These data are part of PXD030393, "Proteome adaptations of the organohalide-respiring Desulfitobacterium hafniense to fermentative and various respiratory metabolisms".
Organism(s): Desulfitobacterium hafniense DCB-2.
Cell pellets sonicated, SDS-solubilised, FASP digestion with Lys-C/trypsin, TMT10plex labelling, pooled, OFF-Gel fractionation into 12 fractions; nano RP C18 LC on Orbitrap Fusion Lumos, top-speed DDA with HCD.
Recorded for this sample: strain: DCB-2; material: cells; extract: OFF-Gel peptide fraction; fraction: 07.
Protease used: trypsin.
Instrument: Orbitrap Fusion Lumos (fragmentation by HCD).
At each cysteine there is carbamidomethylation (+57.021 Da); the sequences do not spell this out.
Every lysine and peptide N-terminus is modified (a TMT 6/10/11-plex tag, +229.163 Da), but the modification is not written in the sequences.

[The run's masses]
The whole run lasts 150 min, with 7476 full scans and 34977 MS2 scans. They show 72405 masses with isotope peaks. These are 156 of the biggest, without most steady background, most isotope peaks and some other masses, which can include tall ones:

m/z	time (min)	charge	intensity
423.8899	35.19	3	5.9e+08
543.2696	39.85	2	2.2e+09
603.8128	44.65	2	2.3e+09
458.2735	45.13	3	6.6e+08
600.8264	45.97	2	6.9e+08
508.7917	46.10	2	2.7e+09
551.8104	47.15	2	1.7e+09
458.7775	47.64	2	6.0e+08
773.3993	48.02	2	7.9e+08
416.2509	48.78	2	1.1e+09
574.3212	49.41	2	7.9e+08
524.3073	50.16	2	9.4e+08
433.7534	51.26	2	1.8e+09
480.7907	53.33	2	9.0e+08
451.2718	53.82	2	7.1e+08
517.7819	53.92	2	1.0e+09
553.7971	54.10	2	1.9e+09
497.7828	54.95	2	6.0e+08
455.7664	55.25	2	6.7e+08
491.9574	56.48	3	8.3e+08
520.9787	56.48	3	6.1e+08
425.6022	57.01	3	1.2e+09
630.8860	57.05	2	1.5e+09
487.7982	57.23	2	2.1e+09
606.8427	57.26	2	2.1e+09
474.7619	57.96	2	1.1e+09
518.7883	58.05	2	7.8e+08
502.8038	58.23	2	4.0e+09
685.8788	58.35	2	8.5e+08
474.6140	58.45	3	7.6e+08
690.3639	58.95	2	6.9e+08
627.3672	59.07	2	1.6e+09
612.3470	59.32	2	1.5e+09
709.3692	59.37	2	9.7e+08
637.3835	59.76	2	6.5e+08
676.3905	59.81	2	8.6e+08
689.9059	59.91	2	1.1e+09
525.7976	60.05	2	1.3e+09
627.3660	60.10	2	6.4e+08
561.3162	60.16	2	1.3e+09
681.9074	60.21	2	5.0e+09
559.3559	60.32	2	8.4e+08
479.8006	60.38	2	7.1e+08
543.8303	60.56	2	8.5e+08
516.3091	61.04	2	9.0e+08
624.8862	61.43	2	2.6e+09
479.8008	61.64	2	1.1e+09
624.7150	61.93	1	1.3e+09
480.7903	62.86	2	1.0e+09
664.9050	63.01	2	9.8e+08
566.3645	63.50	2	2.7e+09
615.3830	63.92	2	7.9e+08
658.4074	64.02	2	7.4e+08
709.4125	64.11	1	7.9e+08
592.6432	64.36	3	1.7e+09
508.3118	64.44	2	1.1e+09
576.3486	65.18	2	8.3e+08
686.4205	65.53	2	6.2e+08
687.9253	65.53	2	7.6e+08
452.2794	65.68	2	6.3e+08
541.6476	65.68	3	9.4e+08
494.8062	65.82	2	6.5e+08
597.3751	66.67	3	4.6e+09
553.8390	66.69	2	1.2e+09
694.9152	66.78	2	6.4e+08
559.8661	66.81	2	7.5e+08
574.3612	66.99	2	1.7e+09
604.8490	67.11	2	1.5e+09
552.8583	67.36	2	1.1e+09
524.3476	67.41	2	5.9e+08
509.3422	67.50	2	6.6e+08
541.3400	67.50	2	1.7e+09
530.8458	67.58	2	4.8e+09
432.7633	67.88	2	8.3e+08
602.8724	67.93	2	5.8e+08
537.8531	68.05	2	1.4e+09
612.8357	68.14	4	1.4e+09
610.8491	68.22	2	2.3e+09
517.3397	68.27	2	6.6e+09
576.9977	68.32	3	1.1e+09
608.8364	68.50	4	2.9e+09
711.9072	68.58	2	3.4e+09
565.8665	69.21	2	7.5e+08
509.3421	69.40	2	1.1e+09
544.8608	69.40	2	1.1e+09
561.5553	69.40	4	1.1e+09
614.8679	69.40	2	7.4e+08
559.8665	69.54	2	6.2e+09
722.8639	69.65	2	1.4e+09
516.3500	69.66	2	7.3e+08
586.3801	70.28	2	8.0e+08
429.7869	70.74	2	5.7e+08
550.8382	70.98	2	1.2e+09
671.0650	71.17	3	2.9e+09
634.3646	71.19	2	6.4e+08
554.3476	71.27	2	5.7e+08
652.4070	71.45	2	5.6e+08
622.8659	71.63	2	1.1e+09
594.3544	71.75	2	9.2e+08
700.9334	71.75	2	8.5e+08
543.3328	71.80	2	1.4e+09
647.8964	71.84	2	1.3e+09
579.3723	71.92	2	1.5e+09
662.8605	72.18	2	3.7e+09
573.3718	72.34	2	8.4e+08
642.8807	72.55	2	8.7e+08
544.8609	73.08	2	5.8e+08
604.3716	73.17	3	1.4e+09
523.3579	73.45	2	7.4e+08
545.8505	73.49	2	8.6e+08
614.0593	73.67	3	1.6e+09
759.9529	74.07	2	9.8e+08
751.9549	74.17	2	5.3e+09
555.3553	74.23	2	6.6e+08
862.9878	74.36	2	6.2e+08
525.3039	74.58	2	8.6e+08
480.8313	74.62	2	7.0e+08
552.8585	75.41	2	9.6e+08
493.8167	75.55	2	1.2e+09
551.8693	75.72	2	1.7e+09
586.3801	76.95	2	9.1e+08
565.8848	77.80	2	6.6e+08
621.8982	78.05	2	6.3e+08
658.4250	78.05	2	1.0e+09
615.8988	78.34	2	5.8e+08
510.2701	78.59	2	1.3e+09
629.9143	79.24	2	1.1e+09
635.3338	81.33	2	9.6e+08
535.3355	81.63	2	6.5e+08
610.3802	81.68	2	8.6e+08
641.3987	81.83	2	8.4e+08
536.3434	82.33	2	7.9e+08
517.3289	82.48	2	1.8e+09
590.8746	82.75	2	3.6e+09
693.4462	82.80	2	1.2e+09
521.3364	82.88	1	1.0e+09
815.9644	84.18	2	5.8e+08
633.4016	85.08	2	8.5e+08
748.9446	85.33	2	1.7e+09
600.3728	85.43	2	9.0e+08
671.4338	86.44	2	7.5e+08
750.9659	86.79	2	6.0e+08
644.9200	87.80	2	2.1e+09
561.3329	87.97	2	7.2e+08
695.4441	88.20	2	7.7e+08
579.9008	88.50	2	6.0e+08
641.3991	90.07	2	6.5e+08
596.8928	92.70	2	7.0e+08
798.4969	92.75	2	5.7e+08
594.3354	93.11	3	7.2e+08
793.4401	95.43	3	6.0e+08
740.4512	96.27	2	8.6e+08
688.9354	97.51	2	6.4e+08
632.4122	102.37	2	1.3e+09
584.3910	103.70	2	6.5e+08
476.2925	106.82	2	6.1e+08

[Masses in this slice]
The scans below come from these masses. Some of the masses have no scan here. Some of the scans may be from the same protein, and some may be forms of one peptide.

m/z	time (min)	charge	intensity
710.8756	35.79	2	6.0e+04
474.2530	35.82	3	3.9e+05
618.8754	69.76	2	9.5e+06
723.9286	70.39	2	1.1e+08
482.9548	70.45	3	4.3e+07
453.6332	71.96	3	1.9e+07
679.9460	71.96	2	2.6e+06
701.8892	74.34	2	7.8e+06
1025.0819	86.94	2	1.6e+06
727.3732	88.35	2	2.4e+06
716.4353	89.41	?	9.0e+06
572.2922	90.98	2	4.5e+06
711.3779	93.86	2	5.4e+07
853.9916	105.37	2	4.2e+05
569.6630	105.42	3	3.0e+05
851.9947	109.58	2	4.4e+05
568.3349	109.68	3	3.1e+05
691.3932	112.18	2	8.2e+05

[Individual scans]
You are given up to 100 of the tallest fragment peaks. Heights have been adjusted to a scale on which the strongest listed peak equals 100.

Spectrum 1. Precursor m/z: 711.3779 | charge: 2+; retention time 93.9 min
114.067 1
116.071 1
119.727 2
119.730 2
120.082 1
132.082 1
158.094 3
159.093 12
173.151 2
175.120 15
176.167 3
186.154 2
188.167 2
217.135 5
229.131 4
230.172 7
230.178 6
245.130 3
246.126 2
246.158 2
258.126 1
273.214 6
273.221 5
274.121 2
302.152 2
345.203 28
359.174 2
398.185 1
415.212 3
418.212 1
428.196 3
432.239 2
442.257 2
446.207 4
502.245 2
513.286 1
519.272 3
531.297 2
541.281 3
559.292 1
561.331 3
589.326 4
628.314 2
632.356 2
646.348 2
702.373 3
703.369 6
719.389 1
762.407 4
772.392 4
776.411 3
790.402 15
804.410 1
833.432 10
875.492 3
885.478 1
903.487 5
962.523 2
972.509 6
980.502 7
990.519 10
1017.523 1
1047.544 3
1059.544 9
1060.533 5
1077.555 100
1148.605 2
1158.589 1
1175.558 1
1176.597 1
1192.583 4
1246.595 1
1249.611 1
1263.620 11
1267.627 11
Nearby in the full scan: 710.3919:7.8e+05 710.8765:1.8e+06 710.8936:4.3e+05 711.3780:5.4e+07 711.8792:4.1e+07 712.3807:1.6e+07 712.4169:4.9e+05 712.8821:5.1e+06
Likeliest peptide: DPFGGSISWAR
P(correct): 0.99
Assigned peaks: 120.082 imm F, 158.094 y1-NH3+, 159.093 imm W, 175.120 y1+, 217.135 int. PF-CO, 229.131 y2-NH3+, 230.172 cleaved tag, 245.130 int. PF, 246.126 int. SW-CO, 246.158 y2+, 258.126 int. WA, 274.121 int. SW, 302.152 int. PFG, 345.203 b1+, 359.174 int. PFGG, 415.212 y3-NH3+, 432.239 y3+, 442.257 b2+, 446.207 int. PFGGS, 502.245 y4-NH3+, 519.272 y4+, 559.292 int. PFGGSI, 561.331 a3+, 589.326 b3+, 632.356 y5+, 646.348 b4+, 702.373 prec-H2O++, 703.369 b5+, 719.389 y6+, 762.407 a6+, 772.392 b6-H2O+, 776.411 y7+, 790.402 b6+, 833.432 y8+, 875.492 a7+, 885.478 b7-H2O+, 903.487 b7+, 962.523 a8+, 972.509 b8-H2O+, 980.502 y9+, 990.519 b8+, 1059.544 y10-H2O+, 1060.533 y10-NH3+, 1077.555 y10+, 1148.605 a9+, 1158.589 b9-H2O+, 1176.597 b9+

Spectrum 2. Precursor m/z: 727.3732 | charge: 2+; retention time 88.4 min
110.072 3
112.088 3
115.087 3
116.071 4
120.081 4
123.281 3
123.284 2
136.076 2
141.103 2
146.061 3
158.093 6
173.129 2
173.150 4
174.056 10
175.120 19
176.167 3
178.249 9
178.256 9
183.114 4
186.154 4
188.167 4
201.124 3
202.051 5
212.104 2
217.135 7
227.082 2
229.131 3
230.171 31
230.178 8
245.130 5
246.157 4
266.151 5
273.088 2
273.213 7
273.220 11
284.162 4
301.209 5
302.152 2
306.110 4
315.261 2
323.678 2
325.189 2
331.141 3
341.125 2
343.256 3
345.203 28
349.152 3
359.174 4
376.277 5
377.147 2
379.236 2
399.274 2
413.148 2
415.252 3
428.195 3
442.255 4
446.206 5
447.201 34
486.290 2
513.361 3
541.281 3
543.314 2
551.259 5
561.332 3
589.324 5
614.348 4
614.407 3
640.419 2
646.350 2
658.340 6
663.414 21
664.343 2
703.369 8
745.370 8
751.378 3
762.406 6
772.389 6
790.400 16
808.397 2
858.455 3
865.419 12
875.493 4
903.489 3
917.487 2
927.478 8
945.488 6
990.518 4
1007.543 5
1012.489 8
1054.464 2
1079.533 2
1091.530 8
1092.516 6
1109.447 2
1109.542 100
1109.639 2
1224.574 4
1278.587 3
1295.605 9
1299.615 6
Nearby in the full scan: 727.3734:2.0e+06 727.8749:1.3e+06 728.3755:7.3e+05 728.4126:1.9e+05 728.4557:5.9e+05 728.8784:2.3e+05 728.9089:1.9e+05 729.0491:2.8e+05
Relative to scan 1, this peptide measures about 31.99 Da heavier. Recurring here: scan 1's b3+, b4+, b5+, b6+, b7+, b8+, y1+ and y2+. Shifted by that mass: that scan's y4+ to 551.259, y5+ to 664.343, y6+ to 751.378, y7+ to 808.397, y8+ to 865.419.
Likeliest peptide: DPFGGSISW[Dioxidation]AR
P(correct): 0.90
Assigned peaks: 112.088 imm R-NH3, 120.081 imm F, 158.093 y1-NH3+, 173.129 int. SI-CO, 175.120 y1+, 183.114 int. SI-H2O, 201.124 int. SI, 217.135 int. PF-CO, 229.131 y2-NH3+, 230.171 cleaved tag, 245.130 int. PF, 246.157 y2+, 302.152 int. PFG, 306.110 int. SW[Dioxidation], 345.203 b1+, 349.152 int. FGGS, 359.174 int. PFGG, 377.147 int. SW[Dioxidation]A, 442.255 b2+, 446.206 int. PFGGS, 447.201 y3-NH3+, 551.259 y4+, 561.332 a3+, 589.324 b3+, 646.350 b4+, 664.343 y5+, 703.369 b5+, 751.378 y6+, 762.406 a6+, 772.389 b6-H2O+, 790.400 b6+, 808.397 y7+, 865.419 y8+, 875.493 a7+, 903.489 b7+, 990.518 b8+, 1012.489 y9+, 1091.530 y10-H2O+, 1092.516 y10-NH3+, 1109.542 y10+

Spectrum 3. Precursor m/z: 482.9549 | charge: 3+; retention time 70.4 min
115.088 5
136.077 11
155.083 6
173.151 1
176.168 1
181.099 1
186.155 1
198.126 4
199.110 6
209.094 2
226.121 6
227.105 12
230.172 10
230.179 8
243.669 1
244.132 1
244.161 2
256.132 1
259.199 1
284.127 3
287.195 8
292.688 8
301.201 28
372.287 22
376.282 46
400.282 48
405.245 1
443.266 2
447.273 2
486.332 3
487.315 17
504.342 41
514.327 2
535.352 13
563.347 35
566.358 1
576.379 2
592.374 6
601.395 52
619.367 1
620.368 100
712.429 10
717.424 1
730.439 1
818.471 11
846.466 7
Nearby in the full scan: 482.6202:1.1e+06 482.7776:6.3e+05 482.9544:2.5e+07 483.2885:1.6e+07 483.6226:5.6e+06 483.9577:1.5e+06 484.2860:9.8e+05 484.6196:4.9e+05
Likeliest peptide: GLYGPEPQK
P(correct): 0.99
Assigned peaks: 136.077 imm Y, 155.083 int. GP, 198.126 int. PQ-CO, 199.110 int. PE-CO, 209.094 int. PE-H2O, 226.121 int. PQ, 227.105 int. PE, 230.172 cleaved tag, 244.161 y2-NH3++, 259.199 a1+, 284.127 int. GPE, 287.195 b1+, 292.688 y3-NH3++, 301.201 y3++, 372.287 a2+, 376.282 y1+, 400.282 b2+, 405.245 y5-H2O++, 486.332 y2-H2O+, 487.315 y2-NH3+, 504.342 y2+, 535.352 a3+, 563.347 b3+, 592.374 a4+, 601.395 y3+, 620.368 b4+, 712.429 y4-H2O+, 717.424 b5+, 730.439 y4+, 818.471 a6+, 846.466 b6+

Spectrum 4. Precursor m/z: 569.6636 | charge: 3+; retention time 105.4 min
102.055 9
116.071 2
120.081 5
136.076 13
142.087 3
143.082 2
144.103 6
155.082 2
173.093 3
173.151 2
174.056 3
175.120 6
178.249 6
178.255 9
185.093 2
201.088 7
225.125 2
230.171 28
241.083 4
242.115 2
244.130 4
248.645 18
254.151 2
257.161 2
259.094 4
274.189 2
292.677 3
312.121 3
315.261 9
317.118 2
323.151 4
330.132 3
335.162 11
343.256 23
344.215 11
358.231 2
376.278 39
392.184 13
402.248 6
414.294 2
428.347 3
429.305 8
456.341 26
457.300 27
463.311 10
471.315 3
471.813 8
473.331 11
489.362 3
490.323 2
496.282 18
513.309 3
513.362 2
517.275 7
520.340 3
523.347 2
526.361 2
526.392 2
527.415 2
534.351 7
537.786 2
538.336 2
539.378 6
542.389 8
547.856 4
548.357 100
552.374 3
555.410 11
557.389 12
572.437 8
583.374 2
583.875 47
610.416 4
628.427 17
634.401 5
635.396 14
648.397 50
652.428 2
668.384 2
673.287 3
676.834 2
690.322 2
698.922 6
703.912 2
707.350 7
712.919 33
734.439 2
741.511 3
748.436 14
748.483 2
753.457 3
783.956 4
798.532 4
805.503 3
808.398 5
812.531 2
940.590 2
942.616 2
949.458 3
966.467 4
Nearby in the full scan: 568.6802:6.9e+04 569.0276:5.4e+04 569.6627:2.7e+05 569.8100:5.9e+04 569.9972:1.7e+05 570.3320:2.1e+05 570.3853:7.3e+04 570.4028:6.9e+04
Likeliest peptide: LITALGTTW[Trp->Kynurenin]DQVR
P(correct): 0.90
Assigned peaks: 175.120 y1+, 230.171 cleaved tag, 257.161 y2-NH3+, 274.189 y2+, 315.261 a1+, 343.256 b1+, 402.248 y3+, 428.347 a2+, 456.341 b2+, 517.275 y4+, 539.378 b3-H2O+, 557.389 b3+, 610.416 b4-H2O+, 628.427 b4+, 690.322 y5-NH3+, 707.350 y5+, 741.511 b5+, 798.532 b6+, 808.398 y6+, 966.467 y8+

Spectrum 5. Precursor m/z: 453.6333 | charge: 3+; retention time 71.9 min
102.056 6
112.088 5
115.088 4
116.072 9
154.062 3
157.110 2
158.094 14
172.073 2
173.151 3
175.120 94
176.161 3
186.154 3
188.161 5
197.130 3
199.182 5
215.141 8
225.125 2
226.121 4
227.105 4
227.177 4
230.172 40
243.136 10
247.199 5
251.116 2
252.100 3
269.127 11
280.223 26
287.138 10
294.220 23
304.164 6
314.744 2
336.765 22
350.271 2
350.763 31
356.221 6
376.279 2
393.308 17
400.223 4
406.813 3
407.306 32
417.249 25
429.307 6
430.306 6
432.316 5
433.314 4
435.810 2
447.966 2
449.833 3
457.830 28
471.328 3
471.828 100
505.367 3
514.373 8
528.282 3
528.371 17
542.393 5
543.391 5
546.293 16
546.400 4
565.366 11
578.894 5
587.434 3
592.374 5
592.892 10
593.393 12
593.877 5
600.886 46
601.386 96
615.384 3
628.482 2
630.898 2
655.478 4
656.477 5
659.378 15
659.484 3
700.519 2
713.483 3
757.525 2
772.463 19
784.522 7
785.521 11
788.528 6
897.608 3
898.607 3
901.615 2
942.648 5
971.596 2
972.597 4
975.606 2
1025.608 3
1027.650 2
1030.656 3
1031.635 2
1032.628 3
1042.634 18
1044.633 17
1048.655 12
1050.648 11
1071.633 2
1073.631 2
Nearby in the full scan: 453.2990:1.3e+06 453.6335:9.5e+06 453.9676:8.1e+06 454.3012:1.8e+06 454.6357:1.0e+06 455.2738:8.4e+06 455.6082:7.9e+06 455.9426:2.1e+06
Likeliest peptide: KLIEIER
P(correct): 0.99
Assigned peaks: 102.056 imm E, 112.088 imm R-NH3, 157.110 y1-H2O+, 158.094 y1-NH3+, 175.120 y1+, 199.182 int. LI-CO, 215.141 int. IE-CO, 225.125 int. IE-H2O, 227.177 int. LI, 230.172 cleaved tag, 243.136 int. IE, 287.138 y2-NH3+, 294.220 b1++, 304.164 y2+, 350.763 b2++, 356.221 int. LIE, 400.223 y3-NH3+, 407.306 b3++, 417.249 y3+, 471.828 b4++, 528.282 y4-H2O+, 528.371 b5++, 546.293 y4+, 587.434 b1+, 592.892 b6++, 593.393 b6++ 13C, 659.378 y5+, 700.519 b2+, 772.463 y6+, 942.648 b4+

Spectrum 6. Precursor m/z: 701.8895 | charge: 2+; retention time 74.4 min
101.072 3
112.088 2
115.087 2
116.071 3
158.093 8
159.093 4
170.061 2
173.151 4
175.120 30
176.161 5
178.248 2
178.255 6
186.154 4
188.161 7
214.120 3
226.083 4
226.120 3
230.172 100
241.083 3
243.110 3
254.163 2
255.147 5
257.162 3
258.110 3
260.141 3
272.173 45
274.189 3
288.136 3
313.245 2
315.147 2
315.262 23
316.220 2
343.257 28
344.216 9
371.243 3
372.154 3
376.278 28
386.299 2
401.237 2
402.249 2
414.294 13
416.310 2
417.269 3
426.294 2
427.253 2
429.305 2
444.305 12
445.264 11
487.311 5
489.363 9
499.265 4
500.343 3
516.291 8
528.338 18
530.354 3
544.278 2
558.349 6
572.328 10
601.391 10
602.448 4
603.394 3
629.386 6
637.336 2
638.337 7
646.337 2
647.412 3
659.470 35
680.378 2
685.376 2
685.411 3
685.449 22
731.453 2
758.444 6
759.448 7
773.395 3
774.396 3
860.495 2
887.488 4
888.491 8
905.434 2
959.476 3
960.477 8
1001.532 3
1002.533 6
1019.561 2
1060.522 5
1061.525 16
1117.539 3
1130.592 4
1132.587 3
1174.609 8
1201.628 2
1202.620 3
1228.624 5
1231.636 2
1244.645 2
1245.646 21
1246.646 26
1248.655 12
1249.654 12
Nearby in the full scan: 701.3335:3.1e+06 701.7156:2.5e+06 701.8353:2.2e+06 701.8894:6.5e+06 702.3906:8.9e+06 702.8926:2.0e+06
Likeliest peptide: LTWQENQVR
P(correct): 0.99
Assigned peaks: 101.072 imm Q, 112.088 imm R-NH3, 158.093 y1-NH3+, 159.093 imm W, 175.120 y1+, 230.172 cleaved tag, 257.162 y2-NH3+, 274.189 y2+, 315.262 a1+, 343.257 b1+, 402.249 y3+, 416.310 a2+, 426.294 b2-H2O+, 444.305 b2+, 499.265 y4-NH3+, 516.291 y4+, 758.444 b4+, 773.395 y6+, 774.396 y6+ 13C, 887.488 b5+, 959.476 y7+, 1001.532 b6+, 1060.522 y8+

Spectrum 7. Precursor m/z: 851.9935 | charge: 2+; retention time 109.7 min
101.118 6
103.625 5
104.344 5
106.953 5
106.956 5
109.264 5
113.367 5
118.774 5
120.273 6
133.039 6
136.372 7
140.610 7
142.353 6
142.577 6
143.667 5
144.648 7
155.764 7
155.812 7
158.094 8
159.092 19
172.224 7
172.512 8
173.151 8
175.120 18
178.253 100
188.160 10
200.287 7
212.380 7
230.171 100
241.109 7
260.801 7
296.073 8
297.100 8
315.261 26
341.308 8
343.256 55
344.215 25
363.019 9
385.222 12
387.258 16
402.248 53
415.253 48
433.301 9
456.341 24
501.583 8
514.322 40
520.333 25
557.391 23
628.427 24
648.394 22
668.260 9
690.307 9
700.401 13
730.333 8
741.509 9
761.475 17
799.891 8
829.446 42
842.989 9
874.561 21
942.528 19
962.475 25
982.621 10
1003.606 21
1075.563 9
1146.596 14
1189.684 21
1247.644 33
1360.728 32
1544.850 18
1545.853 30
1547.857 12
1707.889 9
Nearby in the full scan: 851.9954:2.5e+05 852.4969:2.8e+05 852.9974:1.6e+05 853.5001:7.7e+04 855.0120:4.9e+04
Relative to scan 4, the neutral mass is about 4.00 Da lighter. Shared peaks include that scan's b1+, b2+, b3+, b4+, b5+, y1+ and y3+. Moved by the same mass: that scan's y8+ to 962.475.
Likeliest peptide: LITALGTTWDQVR
P(correct): 0.99
Assigned peaks: 158.094 y1-NH3+, 159.092 imm W, 175.120 y1+, 230.171 cleaved tag, 315.261 a1+, 343.256 b1+, 385.222 y3-NH3+, 402.248 y3+, 456.341 b2+, 557.391 b3+, 628.427 b4+, 741.509 b5+, 842.989 prec-H2O++, 962.475 y8+, 982.621 b8-H2O+, 1075.563 y9+, 1146.596 y10+, 1247.644 y11+, 1360.728 y12+

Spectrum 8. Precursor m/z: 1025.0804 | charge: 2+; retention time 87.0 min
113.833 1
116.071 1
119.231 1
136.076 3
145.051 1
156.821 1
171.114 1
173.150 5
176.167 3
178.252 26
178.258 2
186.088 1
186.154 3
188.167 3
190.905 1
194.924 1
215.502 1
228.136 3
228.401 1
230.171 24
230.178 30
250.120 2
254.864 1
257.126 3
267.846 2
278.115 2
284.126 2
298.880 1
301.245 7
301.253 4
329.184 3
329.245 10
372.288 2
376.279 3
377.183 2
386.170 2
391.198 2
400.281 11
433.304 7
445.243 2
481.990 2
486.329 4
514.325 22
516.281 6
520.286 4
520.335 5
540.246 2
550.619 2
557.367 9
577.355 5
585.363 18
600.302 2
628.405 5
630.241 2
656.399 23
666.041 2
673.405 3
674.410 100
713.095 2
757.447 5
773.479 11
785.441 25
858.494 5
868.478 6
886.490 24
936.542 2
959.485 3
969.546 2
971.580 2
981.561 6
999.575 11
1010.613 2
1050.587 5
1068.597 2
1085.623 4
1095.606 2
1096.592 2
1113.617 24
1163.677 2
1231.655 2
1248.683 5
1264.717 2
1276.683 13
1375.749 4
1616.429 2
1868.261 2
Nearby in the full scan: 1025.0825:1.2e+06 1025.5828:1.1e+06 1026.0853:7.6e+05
Likeliest peptide: VANAAETLNYVPGSGK
P(correct): 0.99
Assigned peaks: 136.076 imm Y, 186.088 int. AN, 228.136 int. LN, 230.171 cleaved tag, 250.120 int. NY-CO, 257.126 int. ANA, 278.115 int. NY, 301.245 a1+, 329.184 int. TLN, 329.245 b1+, 372.288 a2+, 376.279 y1+, 377.183 int. NYV, 386.170 int. NAAE, 391.198 int. LNY, 400.281 b2+, 433.304 y2+, 486.329 a3+, 514.325 b3+, 520.335 y3+, 557.367 a4+, 577.355 y4+, 585.363 b4+, 628.405 a5+, 656.399 b5+, 674.410 y5+, 757.447 a6+, 773.479 y6+, 785.441 b6+, 858.494 a7+, 868.478 b7-H2O+, 886.490 b7+, 936.542 y7+, 971.580 a8+, 981.561 b8-H2O+, 999.575 b8+, 1050.587 y8+, 1085.623 a9+, 1095.606 b9-H2O+, 1096.592 b9-NH3+, 1113.617 b9+, 1163.677 y9+, 1248.683 a10+, 1264.717 y10+, 1276.683 b10+, 1375.749 b11+

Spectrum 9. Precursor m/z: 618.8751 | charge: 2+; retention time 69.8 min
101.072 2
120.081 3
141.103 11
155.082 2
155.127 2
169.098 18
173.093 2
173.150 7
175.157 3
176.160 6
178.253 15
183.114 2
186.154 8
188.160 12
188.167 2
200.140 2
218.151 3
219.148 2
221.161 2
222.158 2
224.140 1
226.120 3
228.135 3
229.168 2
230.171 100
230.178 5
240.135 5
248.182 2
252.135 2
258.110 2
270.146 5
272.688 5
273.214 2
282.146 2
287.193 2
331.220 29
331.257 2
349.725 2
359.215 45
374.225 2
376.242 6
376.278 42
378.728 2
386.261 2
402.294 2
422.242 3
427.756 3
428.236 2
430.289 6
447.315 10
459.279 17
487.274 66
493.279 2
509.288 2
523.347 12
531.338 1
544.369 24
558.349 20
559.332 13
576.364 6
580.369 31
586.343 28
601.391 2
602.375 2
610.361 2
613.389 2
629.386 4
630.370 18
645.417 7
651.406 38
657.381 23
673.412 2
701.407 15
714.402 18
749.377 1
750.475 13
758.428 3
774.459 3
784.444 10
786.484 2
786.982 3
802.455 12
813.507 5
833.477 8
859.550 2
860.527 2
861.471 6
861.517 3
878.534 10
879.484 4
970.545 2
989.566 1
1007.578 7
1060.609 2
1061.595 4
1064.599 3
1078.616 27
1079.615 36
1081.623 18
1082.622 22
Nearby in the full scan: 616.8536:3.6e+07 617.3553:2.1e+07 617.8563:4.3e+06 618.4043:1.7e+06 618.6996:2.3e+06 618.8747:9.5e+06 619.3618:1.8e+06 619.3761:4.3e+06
Likeliest peptide: EQVAGFK
P(correct): 0.99
Assigned peaks: 101.072 imm Q, 120.081 imm F, 200.140 int. QV-CO, 228.135 int. QV, 230.171 cleaved tag, 331.220 a1+, 359.215 b1+, 376.278 y1+, 459.279 a2+, 487.274 b2+, 523.347 y2+, 558.349 a3+, 580.369 y3+, 586.343 b3+, 610.361 prec-NH3++, 629.386 a4+, 651.406 y4+, 657.381 b4+, 714.402 b5+, 750.475 y5+, 833.477 a6+, 861.471 b6+, 878.534 y6+

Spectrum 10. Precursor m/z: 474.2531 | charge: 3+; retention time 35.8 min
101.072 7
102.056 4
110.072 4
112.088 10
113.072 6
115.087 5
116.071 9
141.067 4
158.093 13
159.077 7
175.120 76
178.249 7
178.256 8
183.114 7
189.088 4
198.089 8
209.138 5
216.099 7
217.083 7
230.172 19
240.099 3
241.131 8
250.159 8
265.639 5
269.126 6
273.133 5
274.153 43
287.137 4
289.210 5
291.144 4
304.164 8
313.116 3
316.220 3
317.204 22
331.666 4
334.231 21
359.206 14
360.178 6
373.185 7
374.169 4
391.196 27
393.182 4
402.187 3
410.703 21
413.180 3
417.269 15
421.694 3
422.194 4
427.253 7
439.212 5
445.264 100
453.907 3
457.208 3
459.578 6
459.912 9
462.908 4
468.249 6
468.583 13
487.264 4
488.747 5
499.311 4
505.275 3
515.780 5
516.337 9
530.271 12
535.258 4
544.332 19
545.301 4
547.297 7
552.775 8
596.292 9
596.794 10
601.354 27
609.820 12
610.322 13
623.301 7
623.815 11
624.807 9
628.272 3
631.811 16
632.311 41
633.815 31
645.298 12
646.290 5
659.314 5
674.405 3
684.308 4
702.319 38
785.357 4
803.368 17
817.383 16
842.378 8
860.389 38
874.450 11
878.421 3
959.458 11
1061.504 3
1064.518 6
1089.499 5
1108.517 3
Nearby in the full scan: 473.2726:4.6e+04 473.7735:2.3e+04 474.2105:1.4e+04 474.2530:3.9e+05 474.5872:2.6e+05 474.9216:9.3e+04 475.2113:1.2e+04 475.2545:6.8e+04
Likeliest peptide: SQVGTGDRSER
P(correct): 0.99
Assigned peaks: 101.072 imm Q, 102.056 imm E, 112.088 imm R-NH3, 141.067 int. GT-H2O, 158.093 y1-NH3+, 159.077 int. GT, 175.120 y1+, 189.088 int. SE-CO, 198.089 int. GTG-H2O, 216.099 int. GTG, 217.083 int. SE, 230.172 cleaved tag, 265.639 y4-NH3++, 274.153 y4++, 287.137 y2-NH3+, 289.210 a1+, 304.164 y2+, 317.204 b1+, 331.666 y5++, 360.178 y6++, 373.185 y3-H2O+, 374.169 y3-NH3+, 391.196 y3+, 402.187 y7-NH3++, 410.703 y7++, 417.269 a2+, 427.253 b2-H2O+, 439.212 y8++, 445.264 b2+, 468.249 prec-H2O+++, 488.747 y9++, 515.780 b8++, 516.337 a3+, 530.271 y4-NH3+, 544.332 b3+, 547.297 y4+, 552.775 y10++, 601.354 b4+, 623.815 b10++, 645.298 y5-NH3+, 702.319 y6-NH3+, 803.368 y7-NH3+, 860.389 y8-NH3+, 874.450 b7+, 959.458 y9-NH3+

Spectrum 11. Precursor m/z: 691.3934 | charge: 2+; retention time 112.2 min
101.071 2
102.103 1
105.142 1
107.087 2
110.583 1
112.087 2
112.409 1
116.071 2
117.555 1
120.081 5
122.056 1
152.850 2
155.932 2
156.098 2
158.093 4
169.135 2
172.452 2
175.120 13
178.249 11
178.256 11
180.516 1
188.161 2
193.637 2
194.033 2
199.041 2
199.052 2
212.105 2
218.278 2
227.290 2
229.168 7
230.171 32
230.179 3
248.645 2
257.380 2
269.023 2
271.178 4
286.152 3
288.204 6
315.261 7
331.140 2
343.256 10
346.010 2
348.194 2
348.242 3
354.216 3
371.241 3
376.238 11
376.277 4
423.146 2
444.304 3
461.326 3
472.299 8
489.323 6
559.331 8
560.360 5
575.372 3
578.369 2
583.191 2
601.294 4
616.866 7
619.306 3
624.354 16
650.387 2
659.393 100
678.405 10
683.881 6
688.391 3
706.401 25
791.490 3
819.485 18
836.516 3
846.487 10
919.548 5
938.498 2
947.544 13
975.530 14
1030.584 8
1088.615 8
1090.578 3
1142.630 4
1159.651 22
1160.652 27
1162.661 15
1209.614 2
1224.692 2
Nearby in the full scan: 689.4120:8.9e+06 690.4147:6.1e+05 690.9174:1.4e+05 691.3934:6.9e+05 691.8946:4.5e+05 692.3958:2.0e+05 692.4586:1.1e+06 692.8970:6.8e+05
Likeliest peptide: LESFLQM[Oxidation]LR
P(correct): 0.95
Assigned peaks: 101.071 imm Q, 112.087 imm R-NH3, 120.081 imm F, 158.093 y1-NH3+, 175.120 y1+, 230.171 cleaved tag, 271.178 y2-NH3+, 288.204 y2+, 315.261 a1+, 343.256 b1+, 348.194 int. SFL, 371.241 y3-CH4SO+, 444.304 a2+, 472.299 b2+, 559.331 b3+, 659.393 prec-CH4SO++, 678.405 a4+, 688.391 b4-H2O+, 706.401 b4+, 791.490 a5+, 819.485 b5+, 846.487 y7-CH4SO+, 919.548 a6+, 947.544 b6+, 975.530 y8-CH4SO+, 1030.584 b7-CH4SO+

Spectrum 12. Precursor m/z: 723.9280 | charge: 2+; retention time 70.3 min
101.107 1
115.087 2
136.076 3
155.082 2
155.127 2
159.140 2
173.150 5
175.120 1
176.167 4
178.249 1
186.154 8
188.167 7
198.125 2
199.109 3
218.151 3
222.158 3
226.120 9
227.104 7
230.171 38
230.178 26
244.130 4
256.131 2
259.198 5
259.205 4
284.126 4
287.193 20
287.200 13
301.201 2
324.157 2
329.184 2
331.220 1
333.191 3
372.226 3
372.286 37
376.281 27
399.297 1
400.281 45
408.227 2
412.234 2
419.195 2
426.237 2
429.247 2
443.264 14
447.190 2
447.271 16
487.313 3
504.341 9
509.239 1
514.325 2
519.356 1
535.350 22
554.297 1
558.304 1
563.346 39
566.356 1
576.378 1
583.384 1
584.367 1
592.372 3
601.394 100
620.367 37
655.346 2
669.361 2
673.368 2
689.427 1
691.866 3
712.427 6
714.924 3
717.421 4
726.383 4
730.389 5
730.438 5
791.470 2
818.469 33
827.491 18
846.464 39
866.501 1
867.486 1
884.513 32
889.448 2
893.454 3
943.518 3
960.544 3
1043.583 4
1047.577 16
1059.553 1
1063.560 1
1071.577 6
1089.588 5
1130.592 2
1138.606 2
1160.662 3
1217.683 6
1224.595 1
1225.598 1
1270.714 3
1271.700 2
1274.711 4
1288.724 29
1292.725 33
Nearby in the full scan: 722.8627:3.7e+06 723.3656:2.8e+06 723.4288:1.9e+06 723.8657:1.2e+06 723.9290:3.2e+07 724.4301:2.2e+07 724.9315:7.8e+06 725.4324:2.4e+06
The same neutral mass as scan 3, in a different charge state and at about the same time. Shared peaks include that scan's b3+, b4+, b5+, b6+, y1+, y2+, y3+ and y4+.
Likeliest peptide: GLYGPEPQK
P(correct): 0.99
Assigned peaks: 136.076 imm Y, 155.082 int. GP, 198.125 int. PQ-CO, 199.109 int. PE-CO, 226.120 int. PQ, 227.104 int. PE, 230.171 cleaved tag, 259.198 a1+, 284.126 int. GPE, 287.193 b1+, 324.157 int. PEP, 372.286 a2+, 376.281 y1+, 400.281 b2+, 447.190 int. YGPE, 487.313 y2-NH3+, 504.341 y2+, 535.350 a3+, 563.346 b3+, 583.384 y3-H2O+, 584.367 y3-NH3+, 592.372 a4+, 601.394 y3+, 620.367 b4+, 689.427 a5+, 712.427 y4-H2O+, 714.924 prec-H2O++, 717.421 b5+, 730.438 y4+, 818.469 a6+, 827.491 y5+, 846.464 b6+, 866.501 y6-H2O+, 867.486 y6-NH3+, 884.513 y6+, 943.518 b7+, 1043.583 a8+, 1047.577 y7+, 1071.577 b8+, 1160.662 y8+

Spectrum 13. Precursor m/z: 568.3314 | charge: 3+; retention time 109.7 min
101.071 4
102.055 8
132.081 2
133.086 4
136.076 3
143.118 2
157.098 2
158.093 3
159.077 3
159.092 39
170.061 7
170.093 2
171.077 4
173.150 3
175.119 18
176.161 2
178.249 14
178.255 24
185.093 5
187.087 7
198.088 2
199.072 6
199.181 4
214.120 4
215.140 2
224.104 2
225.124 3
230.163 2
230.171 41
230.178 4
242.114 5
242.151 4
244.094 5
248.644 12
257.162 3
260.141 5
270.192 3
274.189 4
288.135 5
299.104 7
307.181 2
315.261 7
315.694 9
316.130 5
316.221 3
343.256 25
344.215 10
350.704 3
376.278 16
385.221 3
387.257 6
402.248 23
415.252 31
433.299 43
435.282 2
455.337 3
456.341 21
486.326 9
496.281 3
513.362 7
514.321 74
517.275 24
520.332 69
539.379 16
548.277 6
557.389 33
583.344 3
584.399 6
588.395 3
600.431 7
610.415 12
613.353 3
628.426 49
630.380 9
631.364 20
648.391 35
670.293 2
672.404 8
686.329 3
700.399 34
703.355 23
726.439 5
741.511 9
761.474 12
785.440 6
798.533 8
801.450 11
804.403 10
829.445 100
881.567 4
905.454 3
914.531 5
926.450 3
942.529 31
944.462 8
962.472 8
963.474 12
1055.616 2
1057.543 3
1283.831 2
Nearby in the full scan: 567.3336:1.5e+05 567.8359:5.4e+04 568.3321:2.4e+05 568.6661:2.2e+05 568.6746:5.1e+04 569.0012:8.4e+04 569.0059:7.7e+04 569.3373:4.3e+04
The same neutral mass as scan 7, in a different charge state and at about the same time. The peaks in common include that scan's b1+, b2+, b3+, b4+, b5+, y1+, y3+ and y8+.
Likeliest peptide: LITALGTTWDQVR
P(correct): 0.99
Assigned peaks: 101.071 imm Q, 158.093 y1-NH3+, 159.092 imm W, 175.119 y1+, 230.171 cleaved tag, 242.151 int. ALG, 257.162 y2-NH3+, 274.189 y2+, 315.261 a1+, 343.256 b1+, 385.221 y3-NH3+, 402.248 y3+, 456.341 b2+, 517.275 y4+, 539.379 b3-H2O+, 557.389 b3+, 600.431 a4+, 610.415 b4-H2O+, 628.426 b4+, 686.329 y5-NH3+, 703.355 y5+, 741.511 b5+, 798.533 b6+, 804.403 y6+, 881.567 b7-H2O+, 905.454 y7+, 944.462 y8-H2O+, 962.472 y8+, 1057.543 y9-H2O+

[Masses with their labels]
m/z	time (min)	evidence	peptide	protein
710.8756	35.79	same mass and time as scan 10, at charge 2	SQVGTGDRSER	prfA
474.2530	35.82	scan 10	SQVGTGDRSER	prfA
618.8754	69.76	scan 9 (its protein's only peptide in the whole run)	EQVAGFK	Methyl-accepting chemotaxis sensory transducer (B8FT68) (rests on one peptide)
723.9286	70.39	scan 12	GLYGPEPQK	cprA
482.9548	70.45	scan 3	GLYGPEPQK	cprA
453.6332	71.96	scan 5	KLIEIER	prfA
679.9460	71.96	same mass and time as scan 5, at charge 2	KLIEIER	prfA
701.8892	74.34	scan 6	LTWQENQVR	2-hydroxyglutaryl-CoA dehydratase D-component (B8FVK2)
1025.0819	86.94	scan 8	VANAAETLNYVPGSGK	cprA
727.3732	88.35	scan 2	DPFGGSISW[Dioxidation]AR	cprA
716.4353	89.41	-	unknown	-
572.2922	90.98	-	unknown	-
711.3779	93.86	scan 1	DPFGGSISWAR	cprA
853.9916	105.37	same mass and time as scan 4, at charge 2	LITALGTTW[Trp->Kynurenin]DQVR	2-hydroxyglutaryl-CoA dehydratase D-component (B8FVK2)
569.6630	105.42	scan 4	LITALGTTW[Trp->Kynurenin]DQVR	2-hydroxyglutaryl-CoA dehydratase D-component (B8FVK2)
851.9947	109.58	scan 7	LITALGTTWDQVR	2-hydroxyglutaryl-CoA dehydratase D-component (B8FVK2)
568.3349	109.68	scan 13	LITALGTTWDQVR	2-hydroxyglutaryl-CoA dehydratase D-component (B8FVK2)
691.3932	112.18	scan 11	LESFLQM[Oxidation]LR	2-hydroxyglutaryl-CoA dehydratase D-component (B8FVK2)

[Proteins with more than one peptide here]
- Scans 1, 2, 3, 8 and 12: 3 peptides of 3-chloro-4-hydroxyphenylacetate reductive dehalogenase (cprA, P81594). These scans cover residues 39-54, 105-113 and 122-132 of its 445 residues.
- Scans 4, 6, 7, 11 and 13: 3 peptides of 2-hydroxyglutaryl-CoA dehydratase D-component (Dhaf_4399, B8FVK2). These scans cover residues 118-130, 149-157 and 326-334 of its 335 residues.
- Scans 5 and 10: 2 peptides of Peptide chain release factor 1 (prfA, B8FZ76). These scans cover residues 4-10 and 294-304 of its 355 residues.